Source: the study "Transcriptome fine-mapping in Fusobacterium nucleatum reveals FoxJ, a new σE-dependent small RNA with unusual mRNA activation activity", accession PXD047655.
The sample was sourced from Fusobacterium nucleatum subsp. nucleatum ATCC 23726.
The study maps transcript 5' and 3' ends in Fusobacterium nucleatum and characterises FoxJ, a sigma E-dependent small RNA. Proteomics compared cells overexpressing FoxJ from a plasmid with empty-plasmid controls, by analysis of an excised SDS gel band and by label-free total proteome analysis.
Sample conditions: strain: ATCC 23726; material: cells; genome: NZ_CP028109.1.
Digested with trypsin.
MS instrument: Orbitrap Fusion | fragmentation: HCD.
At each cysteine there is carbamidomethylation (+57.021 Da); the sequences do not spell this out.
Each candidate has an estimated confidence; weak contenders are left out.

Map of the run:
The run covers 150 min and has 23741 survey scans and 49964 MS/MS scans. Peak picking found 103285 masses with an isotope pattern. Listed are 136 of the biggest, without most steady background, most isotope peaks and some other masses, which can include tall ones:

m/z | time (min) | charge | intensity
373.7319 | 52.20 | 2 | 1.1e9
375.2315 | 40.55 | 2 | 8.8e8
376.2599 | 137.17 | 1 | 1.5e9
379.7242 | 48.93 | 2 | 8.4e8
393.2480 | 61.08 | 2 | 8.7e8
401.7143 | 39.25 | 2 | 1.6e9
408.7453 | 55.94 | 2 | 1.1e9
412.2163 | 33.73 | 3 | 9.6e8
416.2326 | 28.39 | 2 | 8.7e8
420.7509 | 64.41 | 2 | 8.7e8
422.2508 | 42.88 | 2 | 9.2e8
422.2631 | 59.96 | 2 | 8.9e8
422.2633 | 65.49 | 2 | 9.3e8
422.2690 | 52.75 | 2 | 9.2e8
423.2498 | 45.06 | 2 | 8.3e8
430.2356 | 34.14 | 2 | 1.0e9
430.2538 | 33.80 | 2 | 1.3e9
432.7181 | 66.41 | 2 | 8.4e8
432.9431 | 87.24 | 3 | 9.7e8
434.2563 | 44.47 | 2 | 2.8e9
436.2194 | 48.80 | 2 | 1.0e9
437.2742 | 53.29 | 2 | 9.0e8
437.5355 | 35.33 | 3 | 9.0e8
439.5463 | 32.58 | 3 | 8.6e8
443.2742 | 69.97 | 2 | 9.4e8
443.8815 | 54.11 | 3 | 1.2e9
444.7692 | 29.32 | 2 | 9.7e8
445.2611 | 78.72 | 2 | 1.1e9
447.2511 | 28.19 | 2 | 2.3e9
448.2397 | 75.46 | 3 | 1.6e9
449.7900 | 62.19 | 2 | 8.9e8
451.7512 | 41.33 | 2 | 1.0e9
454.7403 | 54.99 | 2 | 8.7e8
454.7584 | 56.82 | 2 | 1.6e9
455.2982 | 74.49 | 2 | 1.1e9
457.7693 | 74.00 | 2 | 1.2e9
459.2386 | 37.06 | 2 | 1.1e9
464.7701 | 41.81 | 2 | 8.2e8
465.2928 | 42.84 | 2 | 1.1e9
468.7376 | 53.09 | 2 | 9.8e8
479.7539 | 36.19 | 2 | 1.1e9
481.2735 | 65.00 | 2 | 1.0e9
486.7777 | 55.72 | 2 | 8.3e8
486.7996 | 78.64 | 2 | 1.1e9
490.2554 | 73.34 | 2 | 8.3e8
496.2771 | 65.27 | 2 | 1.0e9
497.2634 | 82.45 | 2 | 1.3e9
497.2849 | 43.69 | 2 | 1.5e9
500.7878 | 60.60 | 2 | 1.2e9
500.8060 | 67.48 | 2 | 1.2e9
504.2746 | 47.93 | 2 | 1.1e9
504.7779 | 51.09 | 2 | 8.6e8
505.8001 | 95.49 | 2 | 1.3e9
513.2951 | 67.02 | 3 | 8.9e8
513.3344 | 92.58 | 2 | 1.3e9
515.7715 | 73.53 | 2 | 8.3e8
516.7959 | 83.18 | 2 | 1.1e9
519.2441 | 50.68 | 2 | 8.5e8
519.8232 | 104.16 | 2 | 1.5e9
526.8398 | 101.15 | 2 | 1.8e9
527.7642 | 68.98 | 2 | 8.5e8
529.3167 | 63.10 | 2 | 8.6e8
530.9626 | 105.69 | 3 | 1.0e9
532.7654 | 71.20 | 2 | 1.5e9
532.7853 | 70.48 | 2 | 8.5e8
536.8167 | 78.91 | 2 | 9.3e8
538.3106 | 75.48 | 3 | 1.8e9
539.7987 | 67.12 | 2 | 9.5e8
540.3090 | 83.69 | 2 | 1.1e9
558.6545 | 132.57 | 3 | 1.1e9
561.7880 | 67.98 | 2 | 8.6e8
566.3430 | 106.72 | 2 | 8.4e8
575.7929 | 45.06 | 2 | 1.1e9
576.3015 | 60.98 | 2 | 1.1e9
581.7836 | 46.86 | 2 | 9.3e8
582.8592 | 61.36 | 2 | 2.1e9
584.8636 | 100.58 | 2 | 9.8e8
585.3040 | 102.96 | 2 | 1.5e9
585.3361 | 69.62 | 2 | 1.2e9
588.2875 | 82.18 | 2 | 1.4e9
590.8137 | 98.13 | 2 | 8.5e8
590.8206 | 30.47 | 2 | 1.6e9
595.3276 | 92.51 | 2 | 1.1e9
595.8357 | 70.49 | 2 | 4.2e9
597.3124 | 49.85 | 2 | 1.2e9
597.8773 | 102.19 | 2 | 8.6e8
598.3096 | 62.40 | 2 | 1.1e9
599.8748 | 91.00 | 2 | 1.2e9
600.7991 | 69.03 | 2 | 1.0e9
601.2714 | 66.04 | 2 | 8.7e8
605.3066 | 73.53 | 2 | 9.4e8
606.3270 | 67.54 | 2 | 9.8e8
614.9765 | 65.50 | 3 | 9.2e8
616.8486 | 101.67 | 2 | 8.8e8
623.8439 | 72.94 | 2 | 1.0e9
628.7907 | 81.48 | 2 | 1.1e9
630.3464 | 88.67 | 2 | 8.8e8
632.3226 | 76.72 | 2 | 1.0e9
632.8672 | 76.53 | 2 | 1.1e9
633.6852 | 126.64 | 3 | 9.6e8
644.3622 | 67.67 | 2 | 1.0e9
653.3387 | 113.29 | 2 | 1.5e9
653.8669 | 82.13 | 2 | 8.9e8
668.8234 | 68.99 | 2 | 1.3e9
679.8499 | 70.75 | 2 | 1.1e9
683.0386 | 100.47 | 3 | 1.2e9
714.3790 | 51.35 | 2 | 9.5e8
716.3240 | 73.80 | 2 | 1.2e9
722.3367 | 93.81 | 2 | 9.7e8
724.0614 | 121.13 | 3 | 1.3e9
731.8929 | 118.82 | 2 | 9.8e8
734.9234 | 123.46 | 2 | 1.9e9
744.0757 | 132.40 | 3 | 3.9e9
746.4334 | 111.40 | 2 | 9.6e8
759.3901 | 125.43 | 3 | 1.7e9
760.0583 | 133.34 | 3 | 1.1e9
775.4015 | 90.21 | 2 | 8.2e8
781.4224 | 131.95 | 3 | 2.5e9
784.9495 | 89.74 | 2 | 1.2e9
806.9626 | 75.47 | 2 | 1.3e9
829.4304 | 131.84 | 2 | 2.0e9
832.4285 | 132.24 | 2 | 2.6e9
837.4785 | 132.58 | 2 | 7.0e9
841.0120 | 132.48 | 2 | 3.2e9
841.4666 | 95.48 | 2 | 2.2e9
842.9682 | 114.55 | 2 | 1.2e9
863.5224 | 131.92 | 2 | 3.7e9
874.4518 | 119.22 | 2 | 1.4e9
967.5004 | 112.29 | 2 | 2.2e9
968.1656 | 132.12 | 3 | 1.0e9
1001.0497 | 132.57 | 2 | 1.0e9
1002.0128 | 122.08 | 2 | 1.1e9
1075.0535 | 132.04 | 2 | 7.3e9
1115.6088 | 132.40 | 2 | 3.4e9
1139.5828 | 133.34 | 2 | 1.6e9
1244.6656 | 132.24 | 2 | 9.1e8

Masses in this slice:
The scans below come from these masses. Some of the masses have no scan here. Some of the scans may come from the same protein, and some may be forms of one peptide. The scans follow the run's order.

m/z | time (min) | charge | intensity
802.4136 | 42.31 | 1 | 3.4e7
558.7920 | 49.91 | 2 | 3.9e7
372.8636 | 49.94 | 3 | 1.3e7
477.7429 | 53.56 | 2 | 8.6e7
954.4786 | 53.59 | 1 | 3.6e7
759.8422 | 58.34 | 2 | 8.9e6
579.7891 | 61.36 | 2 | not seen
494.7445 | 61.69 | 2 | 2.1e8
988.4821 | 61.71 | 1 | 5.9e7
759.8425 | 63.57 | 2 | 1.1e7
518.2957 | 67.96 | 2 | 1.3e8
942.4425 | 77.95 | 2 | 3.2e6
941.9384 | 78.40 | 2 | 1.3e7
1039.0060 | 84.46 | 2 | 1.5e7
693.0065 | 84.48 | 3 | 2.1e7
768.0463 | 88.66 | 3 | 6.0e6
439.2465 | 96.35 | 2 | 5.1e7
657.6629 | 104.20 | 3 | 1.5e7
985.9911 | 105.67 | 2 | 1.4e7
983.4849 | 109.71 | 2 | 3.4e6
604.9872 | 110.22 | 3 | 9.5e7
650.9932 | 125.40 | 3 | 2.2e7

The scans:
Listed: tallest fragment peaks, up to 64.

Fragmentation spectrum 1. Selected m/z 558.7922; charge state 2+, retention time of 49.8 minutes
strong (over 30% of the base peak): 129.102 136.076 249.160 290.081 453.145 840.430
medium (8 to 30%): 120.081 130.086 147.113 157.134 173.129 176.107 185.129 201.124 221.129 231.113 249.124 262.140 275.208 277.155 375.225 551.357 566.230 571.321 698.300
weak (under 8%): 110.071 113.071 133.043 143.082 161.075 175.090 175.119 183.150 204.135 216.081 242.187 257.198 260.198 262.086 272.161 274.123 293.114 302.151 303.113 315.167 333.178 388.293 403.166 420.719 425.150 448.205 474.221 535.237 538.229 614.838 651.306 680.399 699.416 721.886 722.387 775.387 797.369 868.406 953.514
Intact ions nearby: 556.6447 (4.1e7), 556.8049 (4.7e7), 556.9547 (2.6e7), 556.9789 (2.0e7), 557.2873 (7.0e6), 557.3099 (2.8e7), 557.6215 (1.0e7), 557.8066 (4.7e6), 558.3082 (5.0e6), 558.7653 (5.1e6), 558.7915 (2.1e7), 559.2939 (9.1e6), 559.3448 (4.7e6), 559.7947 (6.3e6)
Candidate: YICEYIKK 0.99
Protein: DegT/DnrJ/EryC1/StrS aminotransferase family protein (HMPREF0397_1958, D5RFH3)
Labelled peaks: y1 147.113, y2 275.208, y3 388.293, y4 551.357, y5 680.399, y6 840.430, y6++ 420.719, y7 953.514, b2 277.155, b4 566.230, y1-H2O 129.102, y1-NH3 130.086, y2-H2O 257.198, a2 249.160, int(IK) 242.187, int(CE-CO) 262.086, int(IC) 274.123, int(CE) 290.081, int(EY) 293.114, int(ICE) 403.166, int(CEY) 453.145, imm(C(cam)) 133.043, imm(Y) 136.076

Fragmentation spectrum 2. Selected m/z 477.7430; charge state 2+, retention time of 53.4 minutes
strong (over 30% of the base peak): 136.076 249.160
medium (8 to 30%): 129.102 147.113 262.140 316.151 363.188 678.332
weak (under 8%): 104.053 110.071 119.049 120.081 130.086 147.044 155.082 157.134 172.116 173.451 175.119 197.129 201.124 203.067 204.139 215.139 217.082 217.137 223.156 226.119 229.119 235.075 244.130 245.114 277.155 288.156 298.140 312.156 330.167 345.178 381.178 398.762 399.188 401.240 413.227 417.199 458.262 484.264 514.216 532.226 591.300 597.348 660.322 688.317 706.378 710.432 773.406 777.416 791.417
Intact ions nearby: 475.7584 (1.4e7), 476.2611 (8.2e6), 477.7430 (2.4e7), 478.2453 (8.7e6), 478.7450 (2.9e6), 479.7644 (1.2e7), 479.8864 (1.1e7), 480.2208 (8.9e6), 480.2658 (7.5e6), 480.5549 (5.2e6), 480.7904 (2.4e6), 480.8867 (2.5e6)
Candidate: YLSDLTDK 0.95
Protein: DegT/DnrJ/EryC1/StrS aminotransferase family protein (HMPREF0397_1958, D5RFH3)
Labelled peaks: y1 147.113, y2 262.140, y3 363.188, y5 591.300, y6 678.332, y7 791.417, b2 277.155, y1-H2O 129.102, y1-NH3 130.086, y2-H2O 244.130, y2-NH3 245.114, y3-H2O 345.178, y4-H2O 458.262, y6-H2O 660.322, y7-H2O 773.406, a2 249.160, int(LT-H2O) 197.129, int(LS) 201.124, int(SD) 203.067, int(LT) 215.139, int(TD) 217.082, int(DL) 229.119, int(LSD-H2O) 298.140, int(DLT-H2O) 312.156, int(LSD) 316.151, int(DLT) 330.167, int(SDLT) 417.199, imm(Y) 136.076
Likely co-fragmented peptide: MIILAHTR, charge 2, m/z 477.78; its peaks: y1 175.119, y3 413.227, y4 484.264, y5 597.348, y6 710.432

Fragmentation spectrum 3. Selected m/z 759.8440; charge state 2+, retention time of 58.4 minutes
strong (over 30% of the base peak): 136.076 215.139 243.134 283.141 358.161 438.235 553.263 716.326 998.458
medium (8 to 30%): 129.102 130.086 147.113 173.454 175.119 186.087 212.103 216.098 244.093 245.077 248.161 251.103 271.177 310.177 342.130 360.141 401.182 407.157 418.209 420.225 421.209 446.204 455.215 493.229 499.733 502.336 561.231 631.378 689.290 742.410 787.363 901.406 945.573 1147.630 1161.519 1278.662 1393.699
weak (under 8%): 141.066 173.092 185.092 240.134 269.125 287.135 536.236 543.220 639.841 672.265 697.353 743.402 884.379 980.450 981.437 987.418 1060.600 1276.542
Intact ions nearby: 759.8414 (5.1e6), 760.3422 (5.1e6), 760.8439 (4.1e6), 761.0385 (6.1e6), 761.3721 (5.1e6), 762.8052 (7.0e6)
Candidate: IEDYPNAYN(deam)QYK 0.99
Protein: DegT/DnrJ/EryC1/StrS aminotransferase family protein (HMPREF0397_1958, D5RFH3)
Labelled peaks: y1 147.113, y2 310.177, y3 438.235, y4 553.263, y5 716.326, y6 787.363, y7 901.406, y8 998.458, y8++ 499.733, y9 1161.519, y10 1276.542, b2 243.134, b3 358.161, y1-H2O 129.102, y1-NH3 130.086, y3-H2O 420.225, y3-NH3 421.209, y4-NH3 536.236, y7-NH3 884.379, y8-NH3 981.437, a2 215.139, int(NA) 186.087, int(PN) 212.103, int(N(deam)Q-CO) 216.098, int(N(deam)Q) 244.093, int(ED) 245.077, int(PNA) 283.141, int(YN(deam)Q) 407.157, int(YPNA) 446.204, int(PNAYN(deam)) 561.231, int(PNAYN(deam)Q) 689.290, imm(Y) 136.076

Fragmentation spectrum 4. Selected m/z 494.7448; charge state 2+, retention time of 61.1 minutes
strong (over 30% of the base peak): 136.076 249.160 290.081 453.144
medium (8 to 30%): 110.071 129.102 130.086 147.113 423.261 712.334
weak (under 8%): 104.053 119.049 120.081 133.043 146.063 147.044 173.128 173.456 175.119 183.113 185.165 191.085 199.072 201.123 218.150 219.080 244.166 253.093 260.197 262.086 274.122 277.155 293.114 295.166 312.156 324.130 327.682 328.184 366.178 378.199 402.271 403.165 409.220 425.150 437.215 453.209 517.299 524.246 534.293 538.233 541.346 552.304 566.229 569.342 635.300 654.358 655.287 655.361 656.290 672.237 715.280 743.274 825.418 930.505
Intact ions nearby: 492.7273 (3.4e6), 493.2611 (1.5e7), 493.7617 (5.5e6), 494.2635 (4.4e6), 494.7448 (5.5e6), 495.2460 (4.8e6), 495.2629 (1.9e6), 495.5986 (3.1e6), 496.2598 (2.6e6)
Relative to scan 1, this peptide measures about 128.09 Da lighter. Recurring here: scan 1's b2, b4 and y1. Shifted by that mass: scan 1's y3 to 260.197 (y2 here), y4 to 423.261 (y3 here), y5 to 552.304 (y4 here), y6 to 712.334 (y5 here), y7 to 825.418 (y6 here).
Candidate: YICEYIK 0.99
Protein: DegT/DnrJ/EryC1/StrS aminotransferase family protein (HMPREF0397_1958, D5RFH3)
Labelled peaks: y1 147.113, y2 260.197, y3 423.261, y4 552.304, y5 712.334, y6 825.418, b2 277.155, b4 566.229, y1-H2O 129.102, y1-NH3 130.086, y4-H2O 534.293, a2 249.160, a4 538.233, int(CE-CO) 262.086, int(IC) 274.122, int(CE) 290.081, int(EY) 293.114, int(ICE) 403.165, int(CEY) 453.144, imm(C(cam)) 133.043, imm(Y) 136.076
Likely co-fragmented peptide: MSLHDAIAK, charge 2, m/z 493.26; its peaks: y2 218.150, b2 219.080, y4 402.271, y5 517.299, y6 654.358, b6 655.287

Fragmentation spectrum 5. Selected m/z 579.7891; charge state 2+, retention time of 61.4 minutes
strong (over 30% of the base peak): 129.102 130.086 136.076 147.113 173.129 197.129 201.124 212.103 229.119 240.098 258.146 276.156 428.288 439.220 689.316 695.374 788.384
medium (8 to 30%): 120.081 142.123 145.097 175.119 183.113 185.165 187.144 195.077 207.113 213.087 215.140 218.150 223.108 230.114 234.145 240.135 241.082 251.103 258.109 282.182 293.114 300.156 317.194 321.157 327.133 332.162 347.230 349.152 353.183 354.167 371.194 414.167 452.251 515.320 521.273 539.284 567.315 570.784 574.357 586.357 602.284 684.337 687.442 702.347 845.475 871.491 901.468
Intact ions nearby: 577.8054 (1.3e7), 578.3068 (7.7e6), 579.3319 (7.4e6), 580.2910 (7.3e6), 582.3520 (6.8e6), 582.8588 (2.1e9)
Candidate: QELVSYYEK 0.99
Protein: DegT/DnrJ/EryC1/StrS aminotransferase family protein (HMPREF0397_1958, D5RFH3)
Labelled peaks: y1 147.113, y2 276.156, y3 439.220, y4 602.284, y5 689.316, y6 788.384, y7 901.468, b2 258.109, b3 371.194, y1-H2O 129.102, y1-NH3 130.086, y2-H2O 258.146, b2-H2O 240.098, b2-NH3 241.082, b3-H2O 353.183, b3-NH3 354.167, b4-H2O 452.251, b5-H2O 539.284, b6-H2O 702.347, a2 230.114, precursor-H2O++ 570.784, int(SY-CO) 223.108, int(SY) 251.103, int(YE) 293.114, int(YY) 327.133, int(SYY) 414.167, imm(Y) 136.076
Likely co-fragmented peptide: IDAYGAGYISK, charge 2, m/z 579.30; its peaks: b2 229.119, y2 234.145, b3 300.156, y3 347.230, y5 567.315, y7 695.374

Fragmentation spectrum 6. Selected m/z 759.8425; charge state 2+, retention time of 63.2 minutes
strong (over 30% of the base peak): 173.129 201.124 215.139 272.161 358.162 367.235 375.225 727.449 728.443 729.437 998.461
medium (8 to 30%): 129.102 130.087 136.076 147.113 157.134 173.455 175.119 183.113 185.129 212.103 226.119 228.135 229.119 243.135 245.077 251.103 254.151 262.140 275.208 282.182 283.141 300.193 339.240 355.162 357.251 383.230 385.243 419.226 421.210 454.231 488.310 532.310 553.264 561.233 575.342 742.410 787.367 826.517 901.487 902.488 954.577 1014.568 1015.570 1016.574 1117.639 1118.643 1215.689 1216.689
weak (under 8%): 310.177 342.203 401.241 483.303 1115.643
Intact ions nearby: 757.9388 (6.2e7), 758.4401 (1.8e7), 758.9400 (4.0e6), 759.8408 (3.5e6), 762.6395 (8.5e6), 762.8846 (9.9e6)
The same precursor as scan 3, but 5 min later. Shared peaks include scan 3's b2, b3, y1, y2, y4, y6 and y8.
Candidate: IEDYPNAYN(deam)QYK 0.90; IEDYPNAYNQ(deam)YK 0.10
Same sequence; the site is what is uncertain.
Protein: DegT/DnrJ/EryC1/StrS aminotransferase family protein (HMPREF0397_1958, D5RFH3)
Labelled peaks, assuming the first: y1 147.113, y2 310.177, y4 553.264, y6 787.367, y8 998.461, b2 243.135, b3 358.162, y1-H2O 129.102, y1-NH3 130.087, y3-NH3 421.210, a2 215.139, imm(Y) 136.076

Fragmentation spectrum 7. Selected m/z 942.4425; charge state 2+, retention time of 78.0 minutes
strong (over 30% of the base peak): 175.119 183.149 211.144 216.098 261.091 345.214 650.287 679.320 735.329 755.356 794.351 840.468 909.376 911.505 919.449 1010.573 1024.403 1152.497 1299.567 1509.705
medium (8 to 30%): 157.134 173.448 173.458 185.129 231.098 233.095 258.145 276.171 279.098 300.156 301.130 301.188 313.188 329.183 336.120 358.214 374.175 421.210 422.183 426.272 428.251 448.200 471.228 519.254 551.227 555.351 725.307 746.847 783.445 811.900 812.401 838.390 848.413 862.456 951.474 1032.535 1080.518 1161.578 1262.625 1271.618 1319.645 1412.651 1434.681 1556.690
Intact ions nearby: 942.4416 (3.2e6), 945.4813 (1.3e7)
Candidate: MELPIFKDDDKESCR picked at isotope +1 0.99
Protein: DegT/DnrJ/EryC1/StrS aminotransferase family protein (HMPREF0397_1958, D5RFH3)
Labelled peaks: y1 175.119, y3 422.183, y4 551.227, y5 679.320, y6 794.351, y7 909.376, y8 1024.403, y9 1152.497, y10 1299.567, y10++ 650.287, y11 1412.651, y12 1509.705, y12++ 755.356, y13++ 811.900, b2 261.091, b3 374.175, b4 471.228, y12-NH3++ 746.847, a2 233.095, int(LP-CO) 183.149, int(LP) 211.144, int(KE) 258.145, int(FK) 276.171, int(PIF) 358.214, y13++ isotope 812.401

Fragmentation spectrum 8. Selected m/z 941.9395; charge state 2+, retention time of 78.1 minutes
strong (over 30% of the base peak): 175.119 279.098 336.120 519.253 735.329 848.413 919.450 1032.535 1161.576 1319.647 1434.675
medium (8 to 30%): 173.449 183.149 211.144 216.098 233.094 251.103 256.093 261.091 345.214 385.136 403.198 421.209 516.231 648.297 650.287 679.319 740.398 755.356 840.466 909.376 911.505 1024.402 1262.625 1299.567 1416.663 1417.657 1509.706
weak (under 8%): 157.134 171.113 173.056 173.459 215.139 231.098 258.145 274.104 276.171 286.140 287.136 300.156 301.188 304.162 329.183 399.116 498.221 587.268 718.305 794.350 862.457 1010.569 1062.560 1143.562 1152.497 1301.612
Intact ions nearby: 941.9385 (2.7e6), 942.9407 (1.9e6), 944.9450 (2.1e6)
Candidate: MELPIFKDDDKESCR 0.90
Protein: DegT/DnrJ/EryC1/StrS aminotransferase family protein (HMPREF0397_1958, D5RFH3)
Labelled peaks: y1 175.119, y5 679.319, y6 794.350, y7 909.376, y8 1024.402, y9 1152.497, y10 1299.567, y10++ 650.287, y12 1509.706, y12++ 755.356, b2 261.091, a2 233.094
Likely co-fragmented peptide: YDGLNGTELAISESQER, charge 2, m/z 941.44; its peaks: b2 279.098, y2 304.162, b3 336.120, y4 519.253, y5 648.297, y6 735.329, y7 848.413, y8 919.450, y9 1032.535, y10 1161.576, y11 1262.625, y12 1319.647

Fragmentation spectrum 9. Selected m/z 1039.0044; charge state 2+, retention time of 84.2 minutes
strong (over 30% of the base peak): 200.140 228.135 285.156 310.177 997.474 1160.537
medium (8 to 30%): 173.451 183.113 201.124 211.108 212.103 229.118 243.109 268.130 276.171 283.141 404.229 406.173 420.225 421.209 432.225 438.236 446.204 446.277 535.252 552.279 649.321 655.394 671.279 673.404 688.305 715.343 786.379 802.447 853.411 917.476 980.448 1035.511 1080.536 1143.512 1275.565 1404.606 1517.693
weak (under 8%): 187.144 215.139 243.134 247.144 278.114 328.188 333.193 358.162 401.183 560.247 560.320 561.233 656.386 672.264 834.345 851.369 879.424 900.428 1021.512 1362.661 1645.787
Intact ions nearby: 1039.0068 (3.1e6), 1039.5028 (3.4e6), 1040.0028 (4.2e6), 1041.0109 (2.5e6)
Candidate: NLGFKIEDYPNAYNQYK 0.99
Protein: DegT/DnrJ/EryC1/StrS aminotransferase family protein (HMPREF0397_1958, D5RFH3)
Labelled peaks: y2 310.177, y3 438.236, y4 552.279, y5 715.343, y6 786.379, y7 900.428, y8 997.474, y9 1160.537, y10 1275.565, y11 1404.606, y12 1517.693, y13 1645.787, b2 228.135, b3 285.156, b4 432.225, b5 560.320, b6 673.404, b7 802.447, b8 917.476, b9 1080.536, b12 1362.661, y3-H2O 420.225, y3-NH3 421.209, y4-NH3 535.252, y8-NH3 980.448, y9-NH3 1143.512, b2-NH3 211.108, b3-NH3 268.130, b6-H2O 655.394, a2 200.140, a4 404.229, int(PN) 212.103, int(IE-CO) 215.139, int(NQ) 243.109, int(IE) 243.134, int(FK) 276.171, int(YN) 278.114, int(PNA) 283.141, int(GFK) 333.193, int(IED) 358.162, int(YNQ) 406.173, int(YPNA) 446.204, int(LGFK) 446.277, int(PNAYN) 560.247, int(PNAYNQ) 688.305

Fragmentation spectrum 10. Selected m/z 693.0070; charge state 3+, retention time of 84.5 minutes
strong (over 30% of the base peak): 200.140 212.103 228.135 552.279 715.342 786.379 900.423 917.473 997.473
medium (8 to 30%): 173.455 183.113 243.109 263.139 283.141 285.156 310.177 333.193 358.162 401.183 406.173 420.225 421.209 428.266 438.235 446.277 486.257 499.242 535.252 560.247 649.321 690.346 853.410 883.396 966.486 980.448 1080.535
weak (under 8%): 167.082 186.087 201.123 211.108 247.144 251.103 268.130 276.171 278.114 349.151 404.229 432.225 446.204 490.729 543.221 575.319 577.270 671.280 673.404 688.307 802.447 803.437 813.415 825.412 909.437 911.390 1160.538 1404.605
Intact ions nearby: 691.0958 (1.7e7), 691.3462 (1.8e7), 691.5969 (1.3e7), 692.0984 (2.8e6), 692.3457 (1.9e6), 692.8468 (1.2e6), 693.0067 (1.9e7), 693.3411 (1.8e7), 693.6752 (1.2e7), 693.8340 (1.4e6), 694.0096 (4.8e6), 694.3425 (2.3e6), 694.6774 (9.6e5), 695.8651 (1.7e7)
The same neutral mass as scan 9, in a different charge state and at about the same time. Recurring here: scan 9's y3, y4, y5, y6, y7, y8, y9 and y11.
Candidate: NLGFKIEDYPNAYNQYK 0.99
Protein: DegT/DnrJ/EryC1/StrS aminotransferase family protein (HMPREF0397_1958, D5RFH3)
Labelled peaks: y2 310.177, y3 438.235, y4 552.279, y5 715.342, y6 786.379, y7 900.423, y8 997.473, y8++ 499.242, y9 1160.538, y11 1404.605, b2 228.135, b3 285.156, b4 432.225, b6 673.404, b7 802.447, b8 917.473, b9 1080.535, y3-H2O 420.225, y3-NH3 421.209, y4-NH3 535.252, y7-NH3 883.396, y8-NH3 980.448, y8-NH3++ 490.729, b2-NH3 211.108, b3-NH3 268.130, a2 200.140, a4 404.229, int(NA) 186.087, int(PN) 212.103, int(NQ) 243.109, int(FK) 276.171, int(YN) 278.114, int(PNA) 283.141, int(GFK) 333.193, int(NAY) 349.151, int(IED) 358.162, int(YNQ) 406.173, int(YPNA) 446.204, int(LGFK) 446.277, int(KIED) 486.257, int(PNAYN) 560.247, int(PNAYNQ) 688.307

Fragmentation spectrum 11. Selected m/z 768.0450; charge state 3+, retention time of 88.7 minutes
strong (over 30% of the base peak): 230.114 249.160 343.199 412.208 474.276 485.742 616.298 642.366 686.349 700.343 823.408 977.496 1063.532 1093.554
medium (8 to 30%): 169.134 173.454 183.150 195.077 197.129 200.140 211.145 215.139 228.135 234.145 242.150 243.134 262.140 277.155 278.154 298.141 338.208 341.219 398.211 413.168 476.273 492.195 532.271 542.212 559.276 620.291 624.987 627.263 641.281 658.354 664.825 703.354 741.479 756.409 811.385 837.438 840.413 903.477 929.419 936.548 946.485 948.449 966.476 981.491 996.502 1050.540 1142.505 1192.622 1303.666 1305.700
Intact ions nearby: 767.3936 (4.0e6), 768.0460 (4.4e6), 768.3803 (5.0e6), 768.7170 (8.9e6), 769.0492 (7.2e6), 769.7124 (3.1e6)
Candidate: YLSDLTDKM(ox)ELPIFKDDDK 0.90
Protein: DegT/DnrJ/EryC1/StrS aminotransferase family protein (HMPREF0397_1958, D5RFH3)
Labelled peaks: y2 262.140, y4 492.195, y5 620.291, y8 977.496, b2 277.155, a2 249.160
Likely co-fragmented peptide: AGIVCEGANGPITPEADEVLYK, charge 3, m/z 768.38; its peaks: b3 242.150, b4 341.219, y7 837.438, b10 929.419, y8 966.476, y9 1063.532

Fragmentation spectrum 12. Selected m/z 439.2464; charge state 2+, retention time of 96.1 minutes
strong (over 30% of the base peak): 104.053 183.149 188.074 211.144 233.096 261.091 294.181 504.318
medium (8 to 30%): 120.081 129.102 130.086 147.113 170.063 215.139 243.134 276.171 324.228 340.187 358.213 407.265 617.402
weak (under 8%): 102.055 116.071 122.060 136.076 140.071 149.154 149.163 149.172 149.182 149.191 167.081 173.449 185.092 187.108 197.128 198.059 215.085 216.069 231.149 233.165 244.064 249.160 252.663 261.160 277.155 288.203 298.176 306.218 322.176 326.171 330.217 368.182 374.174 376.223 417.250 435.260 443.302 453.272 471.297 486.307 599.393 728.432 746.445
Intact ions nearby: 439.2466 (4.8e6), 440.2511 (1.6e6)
Relative to scan 8, the neutral mass is about 1005.39 Da lighter. Recurring here: scan 8's b2. Moved by the same mass, divided by the ion's charge: scan 8's y9 to 147.113 (y1 here), y10 to 294.181 (y2 here), y12 to 504.318 (y4 here), y12++ to 252.663 (y4++ here).
Candidate: MELPIFK 0.99
Protein: DegT/DnrJ/EryC1/StrS aminotransferase family protein (HMPREF0397_1958, D5RFH3)
Labelled peaks: y1 147.113, y2 294.181, y3 407.265, y4 504.318, y4++ 252.663, y5 617.402, y6 746.445, b2 261.091, b3 374.174, y1-H2O 129.102, y1-NH3 130.086, y2-H2O 276.171, y2-NH3 277.155, y4-H2O 486.307, y6-H2O 728.432, a2 233.096, int(LP-CO) 183.149, int(LP) 211.144, int(EL-CO) 215.139, int(IF-CO) 233.165, int(EL) 243.134, int(IF) 261.160, int(ELP-H2O) 322.176, int(LPI) 324.228, int(ELP) 340.187, int(PIF) 358.213, int(ELPI) 453.272, int(LPIF) 471.297, imm(E) 102.055, imm(M) 104.053, imm(F) 120.081

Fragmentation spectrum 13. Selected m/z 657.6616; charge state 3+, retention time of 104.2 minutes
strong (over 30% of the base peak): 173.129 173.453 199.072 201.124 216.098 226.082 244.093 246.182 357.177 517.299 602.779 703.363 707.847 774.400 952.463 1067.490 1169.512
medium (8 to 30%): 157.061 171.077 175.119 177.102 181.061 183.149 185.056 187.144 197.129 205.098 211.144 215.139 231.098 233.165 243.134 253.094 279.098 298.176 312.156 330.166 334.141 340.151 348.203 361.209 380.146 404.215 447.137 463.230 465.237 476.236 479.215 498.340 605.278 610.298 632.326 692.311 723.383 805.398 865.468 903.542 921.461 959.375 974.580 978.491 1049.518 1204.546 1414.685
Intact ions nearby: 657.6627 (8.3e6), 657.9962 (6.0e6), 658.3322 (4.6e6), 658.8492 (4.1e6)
Candidate: NEISLPLHDFLSEDDVK 0.99
Protein: DegT/DnrJ/EryC1/StrS aminotransferase family protein (HMPREF0397_1958, D5RFH3)
Labelled peaks: y2 246.182, y3 361.209, y4 476.236, y5 605.278, y6 692.311, y7 805.398, y8 952.463, y9 1067.490, y10 1204.546, y10++ 602.779, y12 1414.685, y12++ 707.847, b2 244.093, b3 357.177, b2-H2O 226.082, b3-NH3 340.151, a2 216.098, int(IS-CO) 173.129, int(LP-CO) 183.149, int(IS) 201.124, int(LP) 211.144, int(EI-CO) 215.139, int(EI) 243.134, int(HD) 253.094, int(SLP) 298.176, int(EIS-H2O) 312.156, int(EIS) 330.166, int(PLH) 348.203, int(SEDD) 447.137, int(PLHD) 463.230, int(PLHDF) 610.298, int(PLHDFL) 723.383

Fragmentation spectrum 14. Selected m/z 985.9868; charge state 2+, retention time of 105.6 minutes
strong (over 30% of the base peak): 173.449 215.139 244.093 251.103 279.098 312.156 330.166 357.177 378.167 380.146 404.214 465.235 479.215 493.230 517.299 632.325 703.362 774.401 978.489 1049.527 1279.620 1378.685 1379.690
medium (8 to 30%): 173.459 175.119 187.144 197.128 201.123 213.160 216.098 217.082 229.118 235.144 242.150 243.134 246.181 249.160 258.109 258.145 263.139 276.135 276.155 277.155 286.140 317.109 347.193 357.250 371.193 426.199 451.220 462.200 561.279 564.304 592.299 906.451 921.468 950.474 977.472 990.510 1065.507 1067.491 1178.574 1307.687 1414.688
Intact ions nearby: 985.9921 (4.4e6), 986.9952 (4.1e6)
The same neutral mass as scan 13, at another charge. Recurring here: that scan's b2, b3, y2, y9 and y12.
Candidate: NEISLPLHDFLSEDDVK 0.65
Protein: DegT/DnrJ/EryC1/StrS aminotransferase family protein (HMPREF0397_1958, D5RFH3), if the peptide is right
Labelled peaks: y2 246.181, y9 1067.491, y12 1414.688, b2 244.093, b3 357.177, b4-H2O 426.199, a2 216.098, precursor-NH3++ 977.472

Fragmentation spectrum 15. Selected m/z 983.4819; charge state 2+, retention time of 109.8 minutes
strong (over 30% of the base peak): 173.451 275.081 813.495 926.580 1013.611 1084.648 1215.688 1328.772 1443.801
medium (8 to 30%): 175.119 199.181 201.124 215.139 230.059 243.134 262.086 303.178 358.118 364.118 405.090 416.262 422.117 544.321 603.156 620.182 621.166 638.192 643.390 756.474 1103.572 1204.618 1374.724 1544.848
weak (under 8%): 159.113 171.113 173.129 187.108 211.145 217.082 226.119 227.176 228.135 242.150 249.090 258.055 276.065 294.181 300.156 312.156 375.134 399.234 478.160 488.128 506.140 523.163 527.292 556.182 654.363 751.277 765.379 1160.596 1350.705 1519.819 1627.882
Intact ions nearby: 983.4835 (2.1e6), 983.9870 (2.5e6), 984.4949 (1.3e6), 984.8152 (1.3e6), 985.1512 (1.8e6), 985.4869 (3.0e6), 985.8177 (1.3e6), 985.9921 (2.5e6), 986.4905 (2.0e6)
Candidate: CNM(ox)TDIMASIGLVQLQR 0.99
Protein: DegT/DnrJ/EryC1/StrS aminotransferase family protein (HMPREF0397_1958, D5RFH3)
Labelled peaks: y1 175.119, y2 303.178, y3 416.262, y4 544.321, y5 643.390, y6 756.474, y7 813.495, y8 926.580, y9 1013.611, y10 1084.648, y11 1215.688, y12 1328.772, y13 1443.801, y14 1544.848, b2 275.081, b3 422.117, b4 523.163, b5 638.192, b6 751.277, y3-NH3 399.234, y4-NH3 527.292, y15-CH4SO 1627.882, b2-NH3 258.055, b3-CH4SO 358.118, b3-NH3 405.090, b4-NH3 506.140, b5-H2O 620.182, b5-NH3 621.166, int(IG) 171.113, int(SI-CO) 173.129, int(SI) 201.124, int(TD) 217.082, int(VQ) 228.135, int(QL) 242.150, int(M(ox)T) 249.090, int(NM(ox)) 262.086, int(M(ox)TD) 364.118, int(NM(ox)TD) 478.160

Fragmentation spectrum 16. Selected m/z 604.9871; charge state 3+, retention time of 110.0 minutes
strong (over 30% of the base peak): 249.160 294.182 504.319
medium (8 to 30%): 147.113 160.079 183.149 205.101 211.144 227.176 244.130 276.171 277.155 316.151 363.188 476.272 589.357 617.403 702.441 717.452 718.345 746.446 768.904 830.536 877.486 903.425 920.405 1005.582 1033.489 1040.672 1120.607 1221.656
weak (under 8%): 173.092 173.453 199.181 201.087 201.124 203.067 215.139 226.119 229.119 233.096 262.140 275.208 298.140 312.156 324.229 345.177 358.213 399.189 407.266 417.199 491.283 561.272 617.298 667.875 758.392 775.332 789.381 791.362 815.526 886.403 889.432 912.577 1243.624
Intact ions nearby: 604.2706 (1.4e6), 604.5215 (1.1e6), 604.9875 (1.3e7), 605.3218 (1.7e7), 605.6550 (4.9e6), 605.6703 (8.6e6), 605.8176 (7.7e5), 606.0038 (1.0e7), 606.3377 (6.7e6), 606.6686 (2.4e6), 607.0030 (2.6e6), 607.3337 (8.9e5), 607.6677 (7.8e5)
Against scan 2, the neutral mass is about 858.47 Da heavier. Recurring here: that scan's b2 and y1. Moved by the same mass: that scan's y2 to 1120.607 (y9 here), y3 to 1221.656 (y10 here).
Candidate: YLSDLTDKMELPIFK 0.99
Protein: DegT/DnrJ/EryC1/StrS aminotransferase family protein (HMPREF0397_1958, D5RFH3)
Labelled peaks: y1 147.113, y2 294.182, y3 407.266, y4 504.319, y5 617.403, y6 746.446, y7 877.486, y8 1005.582, y9 1120.607, y10 1221.656, y11++ 667.875, y13++ 768.904, b2 277.155, y2-H2O 276.171, a2 249.160, int(LP-CO) 183.149, int(LS) 201.124, int(SD) 203.067, int(LP) 211.144, int(LT) 215.139, int(DL) 229.119, int(DK) 244.130, int(LSD-H2O) 298.140, int(LSD) 316.151, int(LPI) 324.229, int(TDK) 345.177, int(PIF) 358.213, int(SDLT) 417.199

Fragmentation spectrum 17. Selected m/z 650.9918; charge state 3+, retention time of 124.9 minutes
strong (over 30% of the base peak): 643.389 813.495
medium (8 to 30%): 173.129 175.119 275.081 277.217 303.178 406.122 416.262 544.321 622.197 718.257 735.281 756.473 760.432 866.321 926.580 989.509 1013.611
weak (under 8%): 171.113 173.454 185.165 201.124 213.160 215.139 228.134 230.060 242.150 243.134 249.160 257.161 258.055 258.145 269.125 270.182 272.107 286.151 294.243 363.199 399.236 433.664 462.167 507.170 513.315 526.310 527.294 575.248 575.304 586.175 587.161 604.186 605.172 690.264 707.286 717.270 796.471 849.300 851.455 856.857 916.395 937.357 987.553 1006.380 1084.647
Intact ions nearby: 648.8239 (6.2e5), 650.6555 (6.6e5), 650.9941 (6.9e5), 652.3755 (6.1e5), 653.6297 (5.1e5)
Candidate: CNMTDIMASIGLVQLQR picked at isotope +1 0.90
Protein: DegT/DnrJ/EryC1/StrS aminotransferase family protein (HMPREF0397_1958, D5RFH3)
Labelled peaks: y1 175.119, y2 303.178, y3 416.262, y4 544.321, y5 643.389, y6 756.473, y7 813.495, y8 926.580, y9 1013.611, y10 1084.647, b2 275.081, b3 406.122, b4 507.170, b5 622.197, b6 735.281, b7 866.321, b8 937.357, y2-NH3 286.151, y3-NH3 399.236, y4-H2O 526.310, y4-NH3 527.294, y7-NH3 796.471, b2-NH3 258.055, b5-H2O 604.186, b5-NH3 605.172, b6-H2O 717.270, b6-NH3 718.257, b7-NH3 849.300, b9-H2O 1006.380, a6 707.286, int(IG) 171.113, int(SI-CO) 173.129, int(LV-CO) 185.165, int(SI) 201.124, int(LV) 213.160, int(VQ) 228.134, int(QL) 242.150, int(SIG) 258.145, int(GLV) 270.182, int(NMTD) 462.167

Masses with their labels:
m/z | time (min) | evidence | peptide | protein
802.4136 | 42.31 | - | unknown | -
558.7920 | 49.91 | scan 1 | YICEYIKK | DegT/DnrJ/EryC1/StrS aminotransferase family protein (D5RFH3)
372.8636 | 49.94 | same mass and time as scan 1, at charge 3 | YICEYIKK | DegT/DnrJ/EryC1/StrS aminotransferase family protein (D5RFH3)
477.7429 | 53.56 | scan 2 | YLSDLTDK | DegT/DnrJ/EryC1/StrS aminotransferase family protein (D5RFH3)
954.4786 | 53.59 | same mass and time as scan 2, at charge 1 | YLSDLTDK | DegT/DnrJ/EryC1/StrS aminotransferase family protein (D5RFH3)
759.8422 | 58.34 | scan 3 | IEDYPNAYN(deam)QYK | DegT/DnrJ/EryC1/StrS aminotransferase family protein (D5RFH3)
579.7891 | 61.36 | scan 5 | QELVSYYEK | DegT/DnrJ/EryC1/StrS aminotransferase family protein (D5RFH3)
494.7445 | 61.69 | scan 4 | YICEYIK | DegT/DnrJ/EryC1/StrS aminotransferase family protein (D5RFH3)
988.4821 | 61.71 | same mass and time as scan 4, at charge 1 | YICEYIK | DegT/DnrJ/EryC1/StrS aminotransferase family protein (D5RFH3)
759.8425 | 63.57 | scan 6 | IEDYPNAYN(deam)QYK (site uncertain) | DegT/DnrJ/EryC1/StrS aminotransferase family protein (D5RFH3)
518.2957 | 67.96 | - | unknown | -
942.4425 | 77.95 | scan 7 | MELPIFKDDDKESCR picked at isotope +1 | DegT/DnrJ/EryC1/StrS aminotransferase family protein (D5RFH3)
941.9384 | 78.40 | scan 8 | MELPIFKDDDKESCR | DegT/DnrJ/EryC1/StrS aminotransferase family protein (D5RFH3)
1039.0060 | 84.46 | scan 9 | NLGFKIEDYPNAYNQYK | DegT/DnrJ/EryC1/StrS aminotransferase family protein (D5RFH3)
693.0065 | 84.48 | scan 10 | NLGFKIEDYPNAYNQYK | DegT/DnrJ/EryC1/StrS aminotransferase family protein (D5RFH3)
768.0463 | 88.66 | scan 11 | YLSDLTDKM(ox)ELPIFKDDDK | DegT/DnrJ/EryC1/StrS aminotransferase family protein (D5RFH3)
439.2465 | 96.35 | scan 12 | MELPIFK | DegT/DnrJ/EryC1/StrS aminotransferase family protein (D5RFH3)
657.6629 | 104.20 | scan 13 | NEISLPLHDFLSEDDVK | DegT/DnrJ/EryC1/StrS aminotransferase family protein (D5RFH3)
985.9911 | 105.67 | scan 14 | NEISLPLHDFLSEDDVK (uncertain) | DegT/DnrJ/EryC1/StrS aminotransferase family protein (D5RFH3), if the peptide is right
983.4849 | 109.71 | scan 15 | CNM(ox)TDIMASIGLVQLQR | DegT/DnrJ/EryC1/StrS aminotransferase family protein (D5RFH3)
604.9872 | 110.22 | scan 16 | YLSDLTDKMELPIFK | DegT/DnrJ/EryC1/StrS aminotransferase family protein (D5RFH3)
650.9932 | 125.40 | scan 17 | CNMTDIMASIGLVQLQR picked at isotope +1 | DegT/DnrJ/EryC1/StrS aminotransferase family protein (D5RFH3)

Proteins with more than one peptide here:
- Scans 1, 2, 3, 4, 5, 6, 7, 8, 9, 10, 11, 12, 13, 15, 16 and 17: 12 peptides of DegT/DnrJ/EryC1/StrS aminotransferase family protein (HMPREF0397_1958, D5RFH3). These scans cover residues 265-281, 291-322 and 366-407 of its 409 residues. Scan 14 may belong here too.